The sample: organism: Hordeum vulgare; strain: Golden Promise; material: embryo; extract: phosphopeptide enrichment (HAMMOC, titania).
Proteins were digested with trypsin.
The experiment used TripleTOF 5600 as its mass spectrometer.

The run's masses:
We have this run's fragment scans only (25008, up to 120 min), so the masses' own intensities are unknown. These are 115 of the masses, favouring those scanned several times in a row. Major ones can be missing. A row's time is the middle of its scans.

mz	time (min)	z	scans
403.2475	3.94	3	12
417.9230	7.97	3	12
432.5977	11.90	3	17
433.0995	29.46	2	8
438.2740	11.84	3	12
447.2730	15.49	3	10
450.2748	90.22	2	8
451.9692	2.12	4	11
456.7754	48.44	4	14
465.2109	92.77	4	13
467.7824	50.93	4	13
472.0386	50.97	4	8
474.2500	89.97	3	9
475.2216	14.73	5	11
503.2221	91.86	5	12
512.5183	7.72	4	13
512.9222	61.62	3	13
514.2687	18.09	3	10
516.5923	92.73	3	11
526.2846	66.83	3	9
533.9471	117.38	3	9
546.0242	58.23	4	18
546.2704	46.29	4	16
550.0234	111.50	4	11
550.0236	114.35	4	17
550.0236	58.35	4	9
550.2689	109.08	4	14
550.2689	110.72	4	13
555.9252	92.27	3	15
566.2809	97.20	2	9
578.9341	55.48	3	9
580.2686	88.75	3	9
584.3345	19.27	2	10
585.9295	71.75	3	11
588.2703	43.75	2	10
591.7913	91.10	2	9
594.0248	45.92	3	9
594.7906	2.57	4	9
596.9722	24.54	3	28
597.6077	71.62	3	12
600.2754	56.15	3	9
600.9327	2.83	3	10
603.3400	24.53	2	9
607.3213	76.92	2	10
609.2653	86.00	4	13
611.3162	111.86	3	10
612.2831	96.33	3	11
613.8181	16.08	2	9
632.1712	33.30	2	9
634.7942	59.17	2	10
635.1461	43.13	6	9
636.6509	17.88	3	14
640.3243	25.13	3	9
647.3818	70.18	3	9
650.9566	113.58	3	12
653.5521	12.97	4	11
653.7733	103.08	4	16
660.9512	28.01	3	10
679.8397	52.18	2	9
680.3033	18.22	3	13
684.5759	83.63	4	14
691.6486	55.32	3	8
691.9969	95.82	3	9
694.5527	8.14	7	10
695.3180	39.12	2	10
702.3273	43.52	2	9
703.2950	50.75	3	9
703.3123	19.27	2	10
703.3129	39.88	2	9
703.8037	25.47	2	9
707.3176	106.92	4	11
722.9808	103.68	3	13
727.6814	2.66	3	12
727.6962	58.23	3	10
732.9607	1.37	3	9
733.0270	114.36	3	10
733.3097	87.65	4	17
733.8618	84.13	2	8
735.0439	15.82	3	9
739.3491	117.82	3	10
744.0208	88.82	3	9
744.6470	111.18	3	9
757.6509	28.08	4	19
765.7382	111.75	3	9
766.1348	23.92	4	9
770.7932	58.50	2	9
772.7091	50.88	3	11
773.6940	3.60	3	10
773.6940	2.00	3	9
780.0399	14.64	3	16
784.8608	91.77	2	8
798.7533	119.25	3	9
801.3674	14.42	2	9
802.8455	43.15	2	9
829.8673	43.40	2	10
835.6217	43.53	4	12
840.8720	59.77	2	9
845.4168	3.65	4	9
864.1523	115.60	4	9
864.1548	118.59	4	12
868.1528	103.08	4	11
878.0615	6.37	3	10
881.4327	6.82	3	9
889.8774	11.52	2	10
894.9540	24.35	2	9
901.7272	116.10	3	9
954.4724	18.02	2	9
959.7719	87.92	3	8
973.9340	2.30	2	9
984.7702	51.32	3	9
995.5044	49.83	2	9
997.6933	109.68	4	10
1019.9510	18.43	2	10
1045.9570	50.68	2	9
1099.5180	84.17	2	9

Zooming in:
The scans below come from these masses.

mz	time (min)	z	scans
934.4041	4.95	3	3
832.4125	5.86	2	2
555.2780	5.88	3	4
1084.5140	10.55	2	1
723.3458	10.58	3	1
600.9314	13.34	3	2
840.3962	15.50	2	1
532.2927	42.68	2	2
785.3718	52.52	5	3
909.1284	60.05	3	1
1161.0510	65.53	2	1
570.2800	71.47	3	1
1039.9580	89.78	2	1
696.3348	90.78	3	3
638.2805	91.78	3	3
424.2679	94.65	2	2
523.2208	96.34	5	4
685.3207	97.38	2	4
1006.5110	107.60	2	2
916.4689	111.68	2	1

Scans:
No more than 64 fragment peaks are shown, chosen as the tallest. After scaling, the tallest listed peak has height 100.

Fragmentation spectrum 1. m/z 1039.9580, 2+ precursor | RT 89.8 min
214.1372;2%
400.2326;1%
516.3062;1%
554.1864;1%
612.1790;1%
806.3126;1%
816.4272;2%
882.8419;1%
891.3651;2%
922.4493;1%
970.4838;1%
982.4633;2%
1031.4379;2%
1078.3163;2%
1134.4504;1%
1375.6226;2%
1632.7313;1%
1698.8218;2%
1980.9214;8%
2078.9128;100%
Annotation:
516.3062 → y4
816.4272 → y7
1698.8218 → y15
891.3651 → b8
1134.4504 → b10
922.4493 → b9-H3PO4
1031.4379 → parent-NH3++
2078.9128 → parent
Interpretation: RGS[Phospho]PVQGEENENGEVLER - fairly confident, 90%

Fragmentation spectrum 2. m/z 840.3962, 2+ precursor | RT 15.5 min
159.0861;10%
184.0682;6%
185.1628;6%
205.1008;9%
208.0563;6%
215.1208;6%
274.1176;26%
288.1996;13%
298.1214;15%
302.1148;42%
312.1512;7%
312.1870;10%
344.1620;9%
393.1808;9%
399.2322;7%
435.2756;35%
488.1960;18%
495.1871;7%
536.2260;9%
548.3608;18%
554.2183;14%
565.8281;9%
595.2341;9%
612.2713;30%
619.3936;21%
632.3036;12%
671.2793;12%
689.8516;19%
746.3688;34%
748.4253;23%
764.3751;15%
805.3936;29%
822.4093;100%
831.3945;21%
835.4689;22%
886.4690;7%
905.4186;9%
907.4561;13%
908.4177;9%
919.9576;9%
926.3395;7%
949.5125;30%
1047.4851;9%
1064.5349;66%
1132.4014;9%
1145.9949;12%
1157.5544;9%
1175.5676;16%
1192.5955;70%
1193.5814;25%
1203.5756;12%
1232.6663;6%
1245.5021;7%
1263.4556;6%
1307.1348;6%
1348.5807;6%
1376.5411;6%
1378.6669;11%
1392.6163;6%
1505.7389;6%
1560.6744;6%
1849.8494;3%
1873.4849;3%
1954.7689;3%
Annotation:
288.1996 → y2
435.2756 → y3
548.3608 → y4
619.3936 → y5
748.4253 → y6
835.4689 → y7
949.5125 → y8
1064.5349 → y9
1192.5955 → y10
1378.6669 → y11
689.8516 → y11++
302.1148 → b2
488.1960 → b3
1245.5021 → b10
1175.5676 → y10-NH3
274.1176 → a2
831.3945 → parent-H2O++
Interpretation: DWWQDNSEALFLR - confident, 99%

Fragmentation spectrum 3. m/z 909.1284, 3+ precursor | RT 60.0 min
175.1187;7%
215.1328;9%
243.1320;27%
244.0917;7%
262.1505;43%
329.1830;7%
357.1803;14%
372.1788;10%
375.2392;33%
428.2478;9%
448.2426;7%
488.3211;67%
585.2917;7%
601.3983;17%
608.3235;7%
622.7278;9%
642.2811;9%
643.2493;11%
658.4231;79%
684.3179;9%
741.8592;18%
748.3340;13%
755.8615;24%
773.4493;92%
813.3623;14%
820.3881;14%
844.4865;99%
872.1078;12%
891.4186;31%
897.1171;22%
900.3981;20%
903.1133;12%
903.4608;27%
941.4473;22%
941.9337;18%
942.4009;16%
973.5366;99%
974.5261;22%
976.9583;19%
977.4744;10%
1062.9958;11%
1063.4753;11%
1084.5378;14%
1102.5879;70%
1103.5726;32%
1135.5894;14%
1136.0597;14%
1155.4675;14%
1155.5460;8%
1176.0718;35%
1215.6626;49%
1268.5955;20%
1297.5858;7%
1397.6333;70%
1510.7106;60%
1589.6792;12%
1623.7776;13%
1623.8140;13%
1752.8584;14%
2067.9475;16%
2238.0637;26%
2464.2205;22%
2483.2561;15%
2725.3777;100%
Annotation:
175.1187 → y1
262.1505 → y2
375.2392 → y3
488.3211 → y4
601.3983 → y5
658.4231 → y6
773.4493 → y7
844.4865 → y8
973.5366 → y9
1102.5879 → y10
1215.6626 → y11
608.3235 → y11++
1135.5894 → y20++
2483.2561 → y22
243.1320 → b2
357.1803 → b3
585.2917 → b5
1268.5955 → b11
1397.6333 → b12
1510.7106 → b13
755.8615 → b13++
1623.8140 → b14
1752.8584 → b15
941.4473 → b16++
976.9583 → b17++
2067.9475 → b18
1062.9958 → b19++
2238.0637 → b20
1176.0718 → b21++
2464.2205 → b22
977.4744 → y17-NH3++
329.1830 → a3
903.1133 → parent-H2O+++
903.4608 → parent-NH3+++
2725.3777 → parent
244.0917 → internal-EN
372.1788 → internal-LEE
Interpretation: IENVEGLNHFDEILEEADGIILSR - confident, 99%

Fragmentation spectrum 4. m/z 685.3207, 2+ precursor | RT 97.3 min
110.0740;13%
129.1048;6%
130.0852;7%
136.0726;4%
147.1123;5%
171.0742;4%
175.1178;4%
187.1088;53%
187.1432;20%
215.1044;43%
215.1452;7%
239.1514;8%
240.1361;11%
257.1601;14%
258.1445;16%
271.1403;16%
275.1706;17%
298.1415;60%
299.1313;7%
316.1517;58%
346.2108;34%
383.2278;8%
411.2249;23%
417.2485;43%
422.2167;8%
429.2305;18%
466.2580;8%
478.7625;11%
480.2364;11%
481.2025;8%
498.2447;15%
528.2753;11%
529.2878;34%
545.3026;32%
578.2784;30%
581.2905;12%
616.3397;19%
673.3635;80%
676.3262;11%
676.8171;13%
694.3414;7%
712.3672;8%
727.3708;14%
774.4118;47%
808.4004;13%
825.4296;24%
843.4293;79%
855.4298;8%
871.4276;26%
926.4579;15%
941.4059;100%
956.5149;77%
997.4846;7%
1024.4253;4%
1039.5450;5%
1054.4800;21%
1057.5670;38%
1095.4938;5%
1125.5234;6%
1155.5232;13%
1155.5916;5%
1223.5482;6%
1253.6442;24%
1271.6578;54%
Annotation:
147.1123 → y1
275.1706 → y2
346.2108 → y3
417.2485 → y4
545.3026 → y5
616.3397 → y6
673.3635 → y7
774.4118 → y8
941.4059 → y9
1054.4800 → y10
1155.5232 → y11
578.2784 → y11++
215.1044 → b2
316.1517 → b3
429.2305 → b4
1024.4253 → b10
1223.5482 → b12
130.0852 → y1-NH3
257.1601 → y2-H2O
258.1445 → y2-NH3
528.2753 → y5-NH3
843.4293 → y9-H3PO4
422.2167 → y9-H3PO4++
956.5149 → y10-H3PO4
478.7625 → y10-H3PO4++
1057.5670 → y11-H3PO4
529.2878 → y11-H3PO4++
298.1415 → b3-H2O
411.2249 → b4-H2O
727.3708 → b8-H3PO4
855.4298 → b9-H3PO4
926.4579 → b10-H3PO4
997.4846 → b11-H3PO4
187.1088 → a2
676.3262 → parent-H2O++
676.8171 → parent-NH3++
271.1403 → internal-AQA
481.2025 → internal-VTLS[Phospho]
Interpretation: DVTLS[Phospho]TGAQAAQK - confident, 98%

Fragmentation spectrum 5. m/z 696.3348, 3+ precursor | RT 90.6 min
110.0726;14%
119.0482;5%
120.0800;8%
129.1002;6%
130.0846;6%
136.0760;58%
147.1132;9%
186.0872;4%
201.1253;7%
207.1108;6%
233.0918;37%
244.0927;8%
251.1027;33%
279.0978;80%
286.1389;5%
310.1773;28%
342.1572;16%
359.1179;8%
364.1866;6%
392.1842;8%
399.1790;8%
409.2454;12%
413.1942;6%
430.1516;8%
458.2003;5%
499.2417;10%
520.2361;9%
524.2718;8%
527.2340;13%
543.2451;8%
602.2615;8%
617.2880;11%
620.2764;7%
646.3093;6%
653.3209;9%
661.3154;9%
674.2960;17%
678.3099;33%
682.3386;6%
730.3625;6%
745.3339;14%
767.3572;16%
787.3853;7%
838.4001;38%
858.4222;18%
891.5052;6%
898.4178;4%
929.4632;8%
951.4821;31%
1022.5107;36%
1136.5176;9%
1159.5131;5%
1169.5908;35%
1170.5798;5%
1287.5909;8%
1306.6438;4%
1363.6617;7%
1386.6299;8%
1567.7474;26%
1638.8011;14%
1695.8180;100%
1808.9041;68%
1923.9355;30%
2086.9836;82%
Annotation:
147.1132 → y1
310.1773 → y2
409.2454 → y3
524.2718 → y4
653.3209 → y5
767.3572 → y6
838.4001 → y7
951.4821 → y8
1022.5107 → y9
1169.5908 → y10
1306.6438 → y11
1363.6617 → y12
682.3386 → y12++
1567.7474 → y14
1638.8011 → y15
1695.8180 → y16
1808.9041 → y17
1923.9355 → y18
279.0978 → b2
392.1842 → b3
520.2361 → b5
1136.5176 → b11
130.0846 → y1-NH3
251.1027 → a2
364.1866 → a3
2086.9836 → parent
186.0872 → internal-AN
244.0927 → internal-NE
286.1389 → internal-DIG
342.1572 → internal-FGH
359.1179 → internal-NED
399.1790 → internal-GFGH
413.1942 → internal-GHFA
110.0726 → imm(H)
120.0800 → imm(F)
136.0760 → imm(Y)
Interpretation: YDIGAGFGHFAIANEDVYK - confident, 99%

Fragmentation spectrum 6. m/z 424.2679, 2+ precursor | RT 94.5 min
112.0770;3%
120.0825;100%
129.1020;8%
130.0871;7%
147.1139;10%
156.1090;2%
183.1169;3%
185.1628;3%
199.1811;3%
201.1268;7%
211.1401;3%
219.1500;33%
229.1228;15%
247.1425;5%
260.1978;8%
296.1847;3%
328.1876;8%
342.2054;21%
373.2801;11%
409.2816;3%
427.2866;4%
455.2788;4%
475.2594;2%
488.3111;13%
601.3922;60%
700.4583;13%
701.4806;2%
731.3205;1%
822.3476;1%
Annotation:
147.1139 → y1
260.1978 → y2
373.2801 → y3
488.3111 → y4
601.3922 → y5
700.4583 → y6
247.1425 → b2
475.2594 → b4
129.1020 → y1-H2O
130.0871 → y1-NH3
219.1500 → a2
328.1876 → internal-VLD
342.2054 → internal-LDL
120.0825 → imm(F)
Interpretation: FVLDLLK - confident, 99%

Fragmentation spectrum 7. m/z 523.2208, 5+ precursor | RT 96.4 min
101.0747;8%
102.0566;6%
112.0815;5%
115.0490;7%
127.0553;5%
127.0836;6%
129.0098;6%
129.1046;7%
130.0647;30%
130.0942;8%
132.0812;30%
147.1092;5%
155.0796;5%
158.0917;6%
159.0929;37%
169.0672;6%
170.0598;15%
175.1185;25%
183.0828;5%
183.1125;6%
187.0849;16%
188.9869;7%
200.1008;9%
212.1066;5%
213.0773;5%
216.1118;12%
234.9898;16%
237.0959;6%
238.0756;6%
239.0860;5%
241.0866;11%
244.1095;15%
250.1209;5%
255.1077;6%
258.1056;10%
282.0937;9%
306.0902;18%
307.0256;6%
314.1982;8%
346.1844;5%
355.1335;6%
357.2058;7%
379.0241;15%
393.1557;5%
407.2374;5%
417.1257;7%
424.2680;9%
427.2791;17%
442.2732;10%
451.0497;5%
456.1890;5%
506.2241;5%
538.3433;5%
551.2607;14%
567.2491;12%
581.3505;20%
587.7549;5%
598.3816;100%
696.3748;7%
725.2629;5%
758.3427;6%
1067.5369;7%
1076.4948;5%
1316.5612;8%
Annotation: none made
Interpretation: not identified

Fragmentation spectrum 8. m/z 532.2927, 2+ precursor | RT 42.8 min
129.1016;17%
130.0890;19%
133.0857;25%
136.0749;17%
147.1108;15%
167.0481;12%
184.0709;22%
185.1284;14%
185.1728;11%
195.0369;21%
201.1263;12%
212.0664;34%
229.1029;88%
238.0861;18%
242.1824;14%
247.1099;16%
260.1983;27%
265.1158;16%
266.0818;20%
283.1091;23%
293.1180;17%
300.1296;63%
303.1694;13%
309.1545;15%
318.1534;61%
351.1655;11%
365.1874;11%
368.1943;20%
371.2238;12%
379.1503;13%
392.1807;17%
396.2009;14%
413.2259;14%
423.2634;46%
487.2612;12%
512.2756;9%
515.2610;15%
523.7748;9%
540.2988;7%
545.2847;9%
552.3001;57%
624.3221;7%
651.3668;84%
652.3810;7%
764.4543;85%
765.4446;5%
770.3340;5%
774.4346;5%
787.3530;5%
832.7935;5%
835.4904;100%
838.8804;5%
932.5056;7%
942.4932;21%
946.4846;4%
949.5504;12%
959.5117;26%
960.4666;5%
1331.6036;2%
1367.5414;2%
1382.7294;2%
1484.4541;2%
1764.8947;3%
Annotation:
147.1108 → y1
260.1983 → y2
423.2634 → y3
552.3001 → y4
651.3668 → y5
764.4543 → y6
835.4904 → y7
949.5504 → y8
300.1296 → b3
512.2756 → b5
129.1016 → y1-H2O
932.5056 → y8-NH3
212.0664 → b2-NH3
283.1091 → b3-NH3
787.3530 → b7-NH3
523.7748 → parent-NH3++
185.1284 → internal-AL
392.1807 → internal-VEY
136.0749 → imm(Y)
Interpretation: NNALVEYLK - confident, 99%

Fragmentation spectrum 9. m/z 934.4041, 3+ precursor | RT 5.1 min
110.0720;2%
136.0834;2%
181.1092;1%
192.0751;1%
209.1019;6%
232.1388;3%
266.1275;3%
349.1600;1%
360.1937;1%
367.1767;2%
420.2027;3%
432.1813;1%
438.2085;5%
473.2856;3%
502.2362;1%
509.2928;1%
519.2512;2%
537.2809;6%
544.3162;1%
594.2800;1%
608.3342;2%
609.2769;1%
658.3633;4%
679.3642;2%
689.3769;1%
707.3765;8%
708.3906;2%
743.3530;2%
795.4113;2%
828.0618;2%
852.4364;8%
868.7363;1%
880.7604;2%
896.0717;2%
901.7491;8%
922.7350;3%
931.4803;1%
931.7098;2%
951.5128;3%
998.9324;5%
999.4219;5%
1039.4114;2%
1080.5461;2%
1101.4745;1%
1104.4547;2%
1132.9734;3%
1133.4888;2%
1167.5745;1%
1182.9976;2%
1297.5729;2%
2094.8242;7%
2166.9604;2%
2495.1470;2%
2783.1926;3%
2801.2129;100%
Annotation:
232.1388 → y2
360.1937 → y4
473.2856 → y5
544.3162 → y6
658.3633 → y7
795.4113 → y8
852.4364 → y9
951.5128 → y10
1080.5461 → y11
1167.5745 → y12
743.3530 → y15++
2094.8242 → y20
1104.4547 → y21++
1132.9734 → y22++
209.1019 → b2
266.1275 → b3
367.1767 → b4
438.2085 → b5
537.2809 → b6
707.3765 → b8
998.9324 → y20-H3PO4++
1039.4114 → y20-NH3++
2166.9604 → y22-H3PO4
1133.4888 → y23-H3PO4++
2495.1470 → y26-H3PO4
349.1600 → b4-H2O
420.2027 → b5-H2O
689.3769 → b8-H2O
181.1092 → a2
901.7491 → parent-H3PO4+++
110.0720 → imm(H)
Interpretation: AHGTAVGLPS[Phospho]DDDM[Oxidation]GNSEVGHNALGAGR - fairly confident, 95%

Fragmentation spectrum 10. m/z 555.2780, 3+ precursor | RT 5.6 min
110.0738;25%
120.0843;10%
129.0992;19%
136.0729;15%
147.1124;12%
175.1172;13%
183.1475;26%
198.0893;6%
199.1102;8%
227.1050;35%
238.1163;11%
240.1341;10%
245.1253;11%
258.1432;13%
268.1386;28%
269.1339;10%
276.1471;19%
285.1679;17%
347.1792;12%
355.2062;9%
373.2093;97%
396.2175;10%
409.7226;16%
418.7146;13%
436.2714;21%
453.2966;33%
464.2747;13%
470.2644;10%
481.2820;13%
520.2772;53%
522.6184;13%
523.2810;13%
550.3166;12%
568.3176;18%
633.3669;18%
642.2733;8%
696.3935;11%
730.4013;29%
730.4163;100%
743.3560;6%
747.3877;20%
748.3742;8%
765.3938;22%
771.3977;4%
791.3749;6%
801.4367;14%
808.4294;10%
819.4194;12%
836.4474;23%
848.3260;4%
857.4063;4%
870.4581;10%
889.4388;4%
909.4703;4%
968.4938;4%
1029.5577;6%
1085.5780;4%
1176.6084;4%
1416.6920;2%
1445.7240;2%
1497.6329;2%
Annotation:
147.1124 → y1
373.2093 → y3
520.2772 → y4
633.3669 → y5
730.4163 → y6
801.4367 → y7
285.1679 → b2
481.2820 → b4
568.3176 → b5
258.1432 → y2-H2O
870.4581 → y8-H3PO4
1085.5780 → y10-H3PO4
268.1386 → b2-NH3
550.3166 → b5-H2O
276.1471 → b5-NH3++
765.3938 → b7-H3PO4
836.4474 → b8-H3PO4
418.7146 → b8-H3PO4++
453.2966 → a4
522.6184 → parent-H3PO4+++
227.1050 → internal-PE
Interpretation: QRPVSQS[Phospho]APLFPEK - fairly confident, 95%; or QRPVS[Phospho]QSAPLFPEK - doubtful, 5%
Localization is not certain.

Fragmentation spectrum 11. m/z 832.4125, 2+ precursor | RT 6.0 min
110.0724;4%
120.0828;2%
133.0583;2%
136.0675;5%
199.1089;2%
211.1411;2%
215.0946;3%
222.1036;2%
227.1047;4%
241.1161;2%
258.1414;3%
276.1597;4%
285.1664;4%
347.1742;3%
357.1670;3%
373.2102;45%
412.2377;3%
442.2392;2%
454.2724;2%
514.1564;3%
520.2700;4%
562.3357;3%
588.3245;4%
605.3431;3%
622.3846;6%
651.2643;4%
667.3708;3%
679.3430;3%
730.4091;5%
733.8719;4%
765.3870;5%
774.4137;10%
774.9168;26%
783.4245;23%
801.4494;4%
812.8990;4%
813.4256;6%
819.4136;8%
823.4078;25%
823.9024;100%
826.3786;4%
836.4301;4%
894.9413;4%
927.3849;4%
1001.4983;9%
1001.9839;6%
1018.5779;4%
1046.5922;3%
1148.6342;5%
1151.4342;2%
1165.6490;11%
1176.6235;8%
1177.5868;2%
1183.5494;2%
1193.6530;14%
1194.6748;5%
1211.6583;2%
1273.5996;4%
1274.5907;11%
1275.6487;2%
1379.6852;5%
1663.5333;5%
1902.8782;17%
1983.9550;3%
Same neutral mass as scan 10, in a different charge state and at about the same time. The peaks in common include scan 10's b2, y3, y4, y6 and y7.
Annotation:
276.1597 → y2
373.2102 → y3
520.2700 → y4
730.4091 → y6
801.4494 → y7
1183.5494 → y10
1379.6852 → y12
285.1664 → b2
258.1414 → y2-H2O
679.3430 → b6-NH3
765.3870 → b7-H3PO4
836.4301 → b8-H3PO4
1046.5922 → b10-H3PO4
1193.6530 → b11-H3PO4
1273.5996 → b11-H2O
1274.5907 → b11-NH3
783.4245 → parent-H3PO4++
823.4078 → parent-H2O++
823.9024 → parent-NH3++
199.1089 → internal-PE-CO
227.1047 → internal-PE
120.0828 → imm(F)
Interpretation: QRPVSQS[Phospho]APLFPEK - fairly confident, 85%; or QRPVS[Phospho]QSAPLFPEK - doubtful, 10%
Localization is not certain.

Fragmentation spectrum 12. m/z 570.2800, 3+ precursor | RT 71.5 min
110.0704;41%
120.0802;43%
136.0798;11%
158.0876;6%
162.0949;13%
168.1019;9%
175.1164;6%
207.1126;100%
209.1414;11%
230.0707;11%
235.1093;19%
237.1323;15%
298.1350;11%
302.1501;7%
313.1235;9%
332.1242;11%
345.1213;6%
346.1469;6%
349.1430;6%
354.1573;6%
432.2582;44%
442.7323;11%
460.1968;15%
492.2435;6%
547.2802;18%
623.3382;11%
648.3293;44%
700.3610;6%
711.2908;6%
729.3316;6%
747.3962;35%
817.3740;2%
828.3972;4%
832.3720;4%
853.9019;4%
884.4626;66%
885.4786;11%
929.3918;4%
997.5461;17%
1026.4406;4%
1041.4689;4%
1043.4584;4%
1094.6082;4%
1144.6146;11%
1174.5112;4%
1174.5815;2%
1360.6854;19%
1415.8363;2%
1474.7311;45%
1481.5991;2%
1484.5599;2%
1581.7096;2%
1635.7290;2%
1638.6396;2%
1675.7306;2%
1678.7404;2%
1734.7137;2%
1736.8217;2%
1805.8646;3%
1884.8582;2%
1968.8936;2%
Annotation:
175.1164 → y1
432.2582 → y4
547.2802 → y5
648.3293 → y6
747.3962 → y7
884.4626 → y8
442.7323 → y8++
997.5461 → y9
1144.6146 → y10
623.3382 → y11++
1360.6854 → y12
1474.7311 → y13
235.1093 → b2
302.1501 → y3-NH3
332.1242 → b3-NH3
207.1126 → a2
110.0704 → imm(H)
120.0802 → imm(F)
Interpretation: SFNDTFIHVTDLSGR - confident, 99%

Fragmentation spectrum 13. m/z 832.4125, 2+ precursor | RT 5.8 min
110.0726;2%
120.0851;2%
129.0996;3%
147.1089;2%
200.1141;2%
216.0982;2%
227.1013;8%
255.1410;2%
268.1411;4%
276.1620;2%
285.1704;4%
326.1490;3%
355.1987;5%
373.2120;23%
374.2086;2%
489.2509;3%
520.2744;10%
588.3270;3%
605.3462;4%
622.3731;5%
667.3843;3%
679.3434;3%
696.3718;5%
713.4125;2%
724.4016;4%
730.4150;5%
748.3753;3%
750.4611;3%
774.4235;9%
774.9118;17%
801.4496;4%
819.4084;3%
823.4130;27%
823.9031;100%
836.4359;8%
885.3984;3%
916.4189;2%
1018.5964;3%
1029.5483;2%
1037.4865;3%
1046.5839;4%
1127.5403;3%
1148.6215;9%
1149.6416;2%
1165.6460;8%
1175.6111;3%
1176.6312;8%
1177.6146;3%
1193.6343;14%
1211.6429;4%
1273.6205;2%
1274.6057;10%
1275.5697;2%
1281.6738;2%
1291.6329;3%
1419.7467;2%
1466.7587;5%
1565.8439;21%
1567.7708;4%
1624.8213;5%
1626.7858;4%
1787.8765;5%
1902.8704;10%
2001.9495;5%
The same precursor as scan 11 and at about the same time. Recurring here: that scan's b2, y3, y4, y6 and y7.
Annotation:
373.2120 → y3
520.2744 → y4
730.4150 → y6
801.4496 → y7
285.1704 → b2
696.3718 → b6
1291.6329 → b11
355.1987 → y3-H2O
1281.6738 → y12-H3PO4
268.1411 → b2-NH3
679.3434 → b6-NH3
836.4359 → b8-H3PO4
916.4189 → b8-H2O
1046.5839 → b10-H3PO4
1127.5403 → b10-NH3
1193.6343 → b11-H3PO4
1273.6205 → b11-H2O
1274.6057 → b11-NH3
1419.7467 → b13-H3PO4
823.4130 → parent-H2O++
823.9031 → parent-NH3++
216.0982 → internal-SQ
227.1013 → internal-PE
Interpretation: QRPVSQS[Phospho]APLFPEK - fairly confident, 95%

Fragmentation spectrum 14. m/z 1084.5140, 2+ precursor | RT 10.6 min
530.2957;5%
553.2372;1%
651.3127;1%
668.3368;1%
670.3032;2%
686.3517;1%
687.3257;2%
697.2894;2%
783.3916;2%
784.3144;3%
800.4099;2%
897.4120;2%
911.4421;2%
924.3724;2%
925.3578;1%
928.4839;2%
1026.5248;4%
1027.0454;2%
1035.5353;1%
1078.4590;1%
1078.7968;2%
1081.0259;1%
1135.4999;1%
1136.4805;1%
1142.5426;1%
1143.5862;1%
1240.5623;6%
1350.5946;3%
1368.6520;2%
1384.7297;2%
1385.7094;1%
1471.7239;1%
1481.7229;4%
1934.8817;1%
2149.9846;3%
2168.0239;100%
Annotation:
530.2957 → y5
697.2894 → y6
784.3144 → y7
897.4120 → y8
1240.5623 → y11
1481.7229 → y13
687.3257 → b7
800.4099 → b8
928.4839 → b9
1143.5862 → b11
1384.7297 → b13
1471.7239 → b14
1934.8817 → b18
686.3517 → y7-H3PO4
1135.4999 → y10-H2O
1136.4805 → y10-NH3
1350.5946 → y12-H2O
670.3032 → b7-NH3
783.3916 → b8-NH3
911.4421 → b9-NH3
1035.5353 → parent-H3PO4++
2168.0239 → parent
Interpretation: LNSGTDVLQSQQISS[Phospho]PAQSK - fairly confident, 90%

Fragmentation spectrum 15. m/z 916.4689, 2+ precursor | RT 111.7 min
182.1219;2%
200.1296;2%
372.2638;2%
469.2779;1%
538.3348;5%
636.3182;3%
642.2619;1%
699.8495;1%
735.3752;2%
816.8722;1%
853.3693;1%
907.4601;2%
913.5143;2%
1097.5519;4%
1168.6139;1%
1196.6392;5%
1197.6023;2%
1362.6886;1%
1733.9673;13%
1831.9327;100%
Annotation:
372.2638 → y3
636.3182 → y5
1196.6392 → b11
538.3348 → y5-H3PO4
Interpretation: RDQTAVSPLEVPS[Phospho]PKK - tentative, 60%

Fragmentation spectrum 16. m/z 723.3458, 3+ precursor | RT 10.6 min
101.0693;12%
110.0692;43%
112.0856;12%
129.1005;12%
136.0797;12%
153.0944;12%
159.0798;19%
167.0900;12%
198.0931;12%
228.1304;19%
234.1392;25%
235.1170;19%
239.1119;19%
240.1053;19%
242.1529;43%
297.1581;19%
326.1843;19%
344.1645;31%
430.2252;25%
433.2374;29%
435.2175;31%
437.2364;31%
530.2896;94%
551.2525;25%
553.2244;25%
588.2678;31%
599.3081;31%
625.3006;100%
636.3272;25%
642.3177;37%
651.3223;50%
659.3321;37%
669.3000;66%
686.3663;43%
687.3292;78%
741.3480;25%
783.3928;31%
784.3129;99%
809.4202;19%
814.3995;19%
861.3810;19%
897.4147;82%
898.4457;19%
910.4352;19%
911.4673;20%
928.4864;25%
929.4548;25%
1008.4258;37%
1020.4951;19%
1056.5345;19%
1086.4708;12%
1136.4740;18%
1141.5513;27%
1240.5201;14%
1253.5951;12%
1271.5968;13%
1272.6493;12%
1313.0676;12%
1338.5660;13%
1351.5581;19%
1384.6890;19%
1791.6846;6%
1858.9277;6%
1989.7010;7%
Same neutral mass as scan 14, in a different charge state and at about the same time. The peaks in common include scan 14's b7, b9, y5, y7 and y8.
Annotation:
234.1392 → y2
433.2374 → y4
530.2896 → y5
784.3129 → y7
897.4147 → y8
741.3480 → y13++
228.1304 → b2
588.2678 → b6
687.3292 → b7
928.4864 → b9
1271.5968 → b12
1384.6890 → b13
129.1005 → y1-H2O
599.3081 → y6-H3PO4
1008.4258 → y9-NH3
1136.4740 → y10-NH3
1351.5581 → y12-NH3
297.1581 → b3-H2O
783.3928 → b8-NH3
1253.5951 → b12-H2O
659.3321 → a7
101.0693 → imm(Q)
Interpretation: LNSGTDVLQSQQISS[Phospho]PAQSK - fairly confident, 85%

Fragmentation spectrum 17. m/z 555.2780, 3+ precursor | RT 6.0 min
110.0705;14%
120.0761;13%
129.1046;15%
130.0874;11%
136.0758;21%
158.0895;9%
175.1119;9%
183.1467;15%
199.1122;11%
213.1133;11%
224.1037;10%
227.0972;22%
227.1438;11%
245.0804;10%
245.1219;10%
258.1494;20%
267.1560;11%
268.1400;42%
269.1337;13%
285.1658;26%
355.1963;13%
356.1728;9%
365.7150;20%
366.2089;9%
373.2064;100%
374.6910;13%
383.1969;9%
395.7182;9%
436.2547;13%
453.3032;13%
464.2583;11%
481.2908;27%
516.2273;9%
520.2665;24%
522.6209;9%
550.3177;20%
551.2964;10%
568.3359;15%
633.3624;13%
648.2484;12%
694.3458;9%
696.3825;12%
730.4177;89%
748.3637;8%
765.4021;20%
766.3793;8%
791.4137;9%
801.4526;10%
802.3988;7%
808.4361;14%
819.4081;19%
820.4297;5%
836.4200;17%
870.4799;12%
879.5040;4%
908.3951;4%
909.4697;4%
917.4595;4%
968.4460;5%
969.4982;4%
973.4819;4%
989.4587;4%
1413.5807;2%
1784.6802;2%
The same precursor as scan 10 and at about the same time. Recurring here: scan 10's b2, b4, y3, y4, y5, y6 and y7.
Annotation:
373.2064 → y3
520.2665 → y4
633.3624 → y5
730.4177 → y6
365.7150 → y6++
801.4526 → y7
968.4460 → y8
285.1658 → b2
481.2908 → b4
696.3825 → b6
516.2273 → b9++
130.0874 → y1-NH3
258.1494 → y2-H2O
355.1963 → y3-H2O
870.4799 → y8-H3PO4
267.1560 → b2-H2O
268.1400 → b2-NH3
464.2583 → b4-NH3
550.3177 → b5-H2O
551.2964 → b5-NH3
765.4021 → b7-H3PO4
383.1969 → b7-H3PO4++
522.6209 → parent-H3PO4+++
Interpretation: QRPVSQS[Phospho]APLFPEK - confident, 99%

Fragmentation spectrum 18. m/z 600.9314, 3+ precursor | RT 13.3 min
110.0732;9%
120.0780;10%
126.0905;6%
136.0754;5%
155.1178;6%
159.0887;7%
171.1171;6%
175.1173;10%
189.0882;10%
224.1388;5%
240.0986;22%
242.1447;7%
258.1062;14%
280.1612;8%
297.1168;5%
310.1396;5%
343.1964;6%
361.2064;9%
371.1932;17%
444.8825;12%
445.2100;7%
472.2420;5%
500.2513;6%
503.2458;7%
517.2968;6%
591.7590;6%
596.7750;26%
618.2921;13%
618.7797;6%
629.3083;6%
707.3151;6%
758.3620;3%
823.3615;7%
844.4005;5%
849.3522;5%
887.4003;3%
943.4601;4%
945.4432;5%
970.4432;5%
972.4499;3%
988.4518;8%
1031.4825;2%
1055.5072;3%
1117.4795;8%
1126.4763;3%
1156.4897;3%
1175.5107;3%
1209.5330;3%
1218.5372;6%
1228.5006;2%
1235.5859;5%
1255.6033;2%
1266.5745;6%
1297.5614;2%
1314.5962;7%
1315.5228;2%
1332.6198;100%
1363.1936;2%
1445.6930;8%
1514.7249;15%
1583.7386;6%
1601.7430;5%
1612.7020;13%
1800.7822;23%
Annotation:
175.1173 → y1
517.2968 → y3
503.2458 → y7++
1235.5859 → y9
618.2921 → y9++
1332.6198 → y10
1445.6930 → y11
1612.7020 → y12
189.0882 → b2
629.3083 → y4-NH3
758.3620 → y5-NH3
887.4003 → y6-NH3
988.4518 → y7-NH3
1117.4795 → y8-NH3
1218.5372 → y9-NH3
1314.5962 → y10-H2O
1514.7249 → y12-H3PO4
1601.7430 → y13-H3PO4
258.1062 → b3-H3PO4
371.1932 → b4-H3PO4
1800.7822 → parent
Interpretation: TSS[Phospho]LPTETEEERWR - fairly confident, 95%

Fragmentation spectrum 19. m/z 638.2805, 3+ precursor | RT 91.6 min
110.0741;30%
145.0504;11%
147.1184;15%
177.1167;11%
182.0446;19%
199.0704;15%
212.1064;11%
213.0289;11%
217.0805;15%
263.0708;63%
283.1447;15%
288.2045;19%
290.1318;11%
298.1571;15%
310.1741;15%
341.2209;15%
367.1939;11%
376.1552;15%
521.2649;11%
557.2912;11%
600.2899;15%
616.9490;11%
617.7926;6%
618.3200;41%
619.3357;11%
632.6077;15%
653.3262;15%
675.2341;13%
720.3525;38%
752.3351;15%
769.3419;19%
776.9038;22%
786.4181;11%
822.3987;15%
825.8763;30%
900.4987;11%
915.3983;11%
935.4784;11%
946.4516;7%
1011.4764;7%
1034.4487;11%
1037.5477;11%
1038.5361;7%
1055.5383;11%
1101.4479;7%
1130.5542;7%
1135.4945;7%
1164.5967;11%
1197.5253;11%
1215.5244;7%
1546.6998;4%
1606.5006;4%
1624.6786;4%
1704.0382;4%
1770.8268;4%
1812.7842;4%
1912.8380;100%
Annotation:
310.1741 → y2
521.2649 → y4
618.3200 → y5
1135.4945 → y9
617.7926 → y10++
769.3419 → y13++
825.8763 → y14++
263.0708 → b2
376.1552 → b3
915.3983 → b8
1037.5477 → y9-H3PO4
720.3525 → y13-H3PO4++
776.9038 → y14-H3PO4++
199.0704 → b2-CH4SO
1197.5253 → b11-H3PO4
616.9490 → parent-CH4SO+++
632.6077 → parent-NH3+++
110.0741 → imm(H)
Interpretation: DM[Oxidation]LTSDVHGRS[Phospho]PPNYK - fairly confident, 95%

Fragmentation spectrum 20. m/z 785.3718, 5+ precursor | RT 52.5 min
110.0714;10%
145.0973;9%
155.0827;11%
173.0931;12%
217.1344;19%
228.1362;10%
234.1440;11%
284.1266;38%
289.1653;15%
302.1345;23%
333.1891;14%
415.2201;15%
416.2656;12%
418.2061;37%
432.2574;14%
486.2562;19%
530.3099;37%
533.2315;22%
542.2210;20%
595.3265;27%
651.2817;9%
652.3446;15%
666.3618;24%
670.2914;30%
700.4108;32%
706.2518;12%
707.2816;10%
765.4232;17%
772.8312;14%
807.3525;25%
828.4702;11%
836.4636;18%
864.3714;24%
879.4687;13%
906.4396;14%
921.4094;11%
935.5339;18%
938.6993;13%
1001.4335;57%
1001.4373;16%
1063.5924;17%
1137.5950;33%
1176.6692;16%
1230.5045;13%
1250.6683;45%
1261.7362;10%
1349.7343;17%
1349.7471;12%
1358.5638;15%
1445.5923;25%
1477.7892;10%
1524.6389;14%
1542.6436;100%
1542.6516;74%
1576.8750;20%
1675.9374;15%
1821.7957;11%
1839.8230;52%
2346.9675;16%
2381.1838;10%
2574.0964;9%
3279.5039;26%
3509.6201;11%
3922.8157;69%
Annotation:
289.1653 → y3
418.2061 → y4
533.2315 → y5
670.2914 → y6
807.3525 → y7
864.3714 → y8
1001.4335 → y9
1230.5045 → y12
651.2817 → y13++
1358.5638 → y14
1445.5923 → y15
1542.6436 → y16
1839.8230 → y19
2346.9675 → y21
2574.0964 → y23
173.0931 → b2
302.1345 → b3
415.2201 → b4
486.2562 → b5
1137.5950 → b12
1250.6683 → b13
1349.7471 → b14
1477.7892 → b15
1576.8750 → b16
1675.9374 → b17
2381.1838 → b21
1524.6389 → y16-H2O
1821.7957 → y19-H2O
155.0827 → b2-H2O
284.1266 → b3-H2O
666.3618 → b14-H2O++
145.0973 → a2
3922.8157 → parent
228.1362 → internal-VQ
706.2518 → internal-C[Glutathione]PSI
110.0714 → imm(H)
Interpretation: ATEIAIVTHGSGIVQVVC[Glutathione]PSIPSGAGGDHGHHDEGGR - fairly confident, 90%

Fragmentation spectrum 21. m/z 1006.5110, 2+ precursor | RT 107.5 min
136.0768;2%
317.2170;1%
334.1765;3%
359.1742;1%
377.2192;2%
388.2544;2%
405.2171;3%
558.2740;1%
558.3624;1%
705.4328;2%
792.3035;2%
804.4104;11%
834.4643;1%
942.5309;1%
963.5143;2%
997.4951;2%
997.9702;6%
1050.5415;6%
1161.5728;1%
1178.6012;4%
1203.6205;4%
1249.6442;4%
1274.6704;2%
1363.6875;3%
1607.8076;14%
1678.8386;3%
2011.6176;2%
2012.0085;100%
Annotation:
317.2170 → y3
388.2544 → y4
558.3624 → y6
705.4328 → y7
834.4643 → y8
963.5143 → y9
1050.5415 → y10
1178.6012 → y11
1249.6442 → y12
1363.6875 → y13
1607.8076 → y15
804.4104 → y15++
1678.8386 → y16
334.1765 → b3
405.2171 → b4
1161.5728 → y11-NH3
377.2192 → a4
997.4951 → parent-H2O++
2012.0085 → parent
359.1742 → internal-PFN
136.0768 → imm(Y)
Interpretation: LGYAPFNAQSEEFGIAGLK - confident, 99%

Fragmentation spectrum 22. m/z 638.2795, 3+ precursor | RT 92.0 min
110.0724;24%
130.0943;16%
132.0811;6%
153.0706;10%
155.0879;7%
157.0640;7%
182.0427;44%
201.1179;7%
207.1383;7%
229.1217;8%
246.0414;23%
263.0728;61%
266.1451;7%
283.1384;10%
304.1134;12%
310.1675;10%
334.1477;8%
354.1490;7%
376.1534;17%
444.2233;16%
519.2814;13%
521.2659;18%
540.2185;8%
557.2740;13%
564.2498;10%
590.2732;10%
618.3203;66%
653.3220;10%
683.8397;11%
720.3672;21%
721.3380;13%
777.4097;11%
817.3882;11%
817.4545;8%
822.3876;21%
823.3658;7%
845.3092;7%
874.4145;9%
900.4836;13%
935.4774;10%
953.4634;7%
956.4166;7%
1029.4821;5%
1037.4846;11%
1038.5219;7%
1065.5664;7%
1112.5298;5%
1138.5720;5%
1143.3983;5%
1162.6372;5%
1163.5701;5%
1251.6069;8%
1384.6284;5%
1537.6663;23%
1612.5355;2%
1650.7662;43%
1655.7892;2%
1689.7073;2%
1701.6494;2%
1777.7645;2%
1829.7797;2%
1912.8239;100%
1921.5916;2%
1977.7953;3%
Same precursor as scan 19 and at about the same time. Shared peaks include that scan's b2, b3, y4 and y5.
Annotation:
521.2659 → y4
618.3203 → y5
1537.6663 → y13
1650.7662 → y14
263.0728 → b2
376.1534 → b3
900.4836 → y8-H3PO4
1251.6069 → y11-H3PO4
720.3672 → y13-H3PO4++
817.3882 → y14-NH3++
1912.8239 → parent
304.1134 → internal-TSD
110.0724 → imm(H)
Interpretation: DM[Oxidation]LTSDVHGRS[Phospho]PPNYK - tentative, 55%; or DM[Oxidation]LTS[Phospho]DVHGRSPPNYK - doubtful, 5%
Localization is not certain.

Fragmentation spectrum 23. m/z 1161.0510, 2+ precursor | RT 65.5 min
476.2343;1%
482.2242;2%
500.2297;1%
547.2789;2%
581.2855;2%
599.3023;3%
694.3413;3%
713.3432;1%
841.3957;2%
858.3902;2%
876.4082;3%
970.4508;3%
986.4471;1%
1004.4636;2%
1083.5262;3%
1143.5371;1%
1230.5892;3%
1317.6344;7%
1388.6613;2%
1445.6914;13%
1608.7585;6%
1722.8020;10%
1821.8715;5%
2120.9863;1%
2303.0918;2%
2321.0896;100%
Annotation:
476.2343 → y4
547.2789 → y5
694.3413 → y6
841.3957 → y7
970.4508 → y8
1083.5262 → y9
1230.5892 → y10
1317.6344 → y11
1388.6613 → y12
1445.6914 → y13
1608.7585 → y14
1722.8020 → y15
1821.8715 → y16
2120.9863 → y19
500.2297 → b5
599.3023 → b6
713.3432 → b7
876.4082 → b8
1004.4636 → b10
482.2242 → b5-H2O
581.2855 → b6-H2O
858.3902 → b8-H2O
986.4471 → b10-H2O
2321.0896 → parent
Interpretation: EALGEVNYGASFIEFFAEEAK - confident, 99%

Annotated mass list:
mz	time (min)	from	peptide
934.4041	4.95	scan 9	AHGTAVGLPS[Phospho]DDDM[Oxidation]GNSEVGHNALGAGR
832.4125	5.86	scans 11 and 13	QRPVSQS[Phospho]APLFPEK
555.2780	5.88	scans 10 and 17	QRPVSQS[Phospho]APLFPEK
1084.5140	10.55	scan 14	LNSGTDVLQSQQISS[Phospho]PAQSK
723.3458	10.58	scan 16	LNSGTDVLQSQQISS[Phospho]PAQSK
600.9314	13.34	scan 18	TSS[Phospho]LPTETEEERWR
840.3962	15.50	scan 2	DWWQDNSEALFLR
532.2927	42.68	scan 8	NNALVEYLK
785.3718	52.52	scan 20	ATEIAIVTHGSGIVQVVC[Glutathione]PSIPSGAGGDHGHHDEGGR
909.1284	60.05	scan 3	IENVEGLNHFDEILEEADGIILSR
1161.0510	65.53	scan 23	EALGEVNYGASFIEFFAEEAK
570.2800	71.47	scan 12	SFNDTFIHVTDLSGR
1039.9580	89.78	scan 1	RGS[Phospho]PVQGEENENGEVLER
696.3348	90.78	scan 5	YDIGAGFGHFAIANEDVYK
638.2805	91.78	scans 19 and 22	DM[Oxidation]LTSDVHGRS[Phospho]PPNYK
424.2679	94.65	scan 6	FVLDLLK
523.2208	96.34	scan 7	unknown
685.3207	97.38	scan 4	DVTLS[Phospho]TGAQAAQK
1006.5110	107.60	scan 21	LGYAPFNAQSEEFGIAGLK
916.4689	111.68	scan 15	RDQTAVSPLEVPS[Phospho]PKK (uncertain)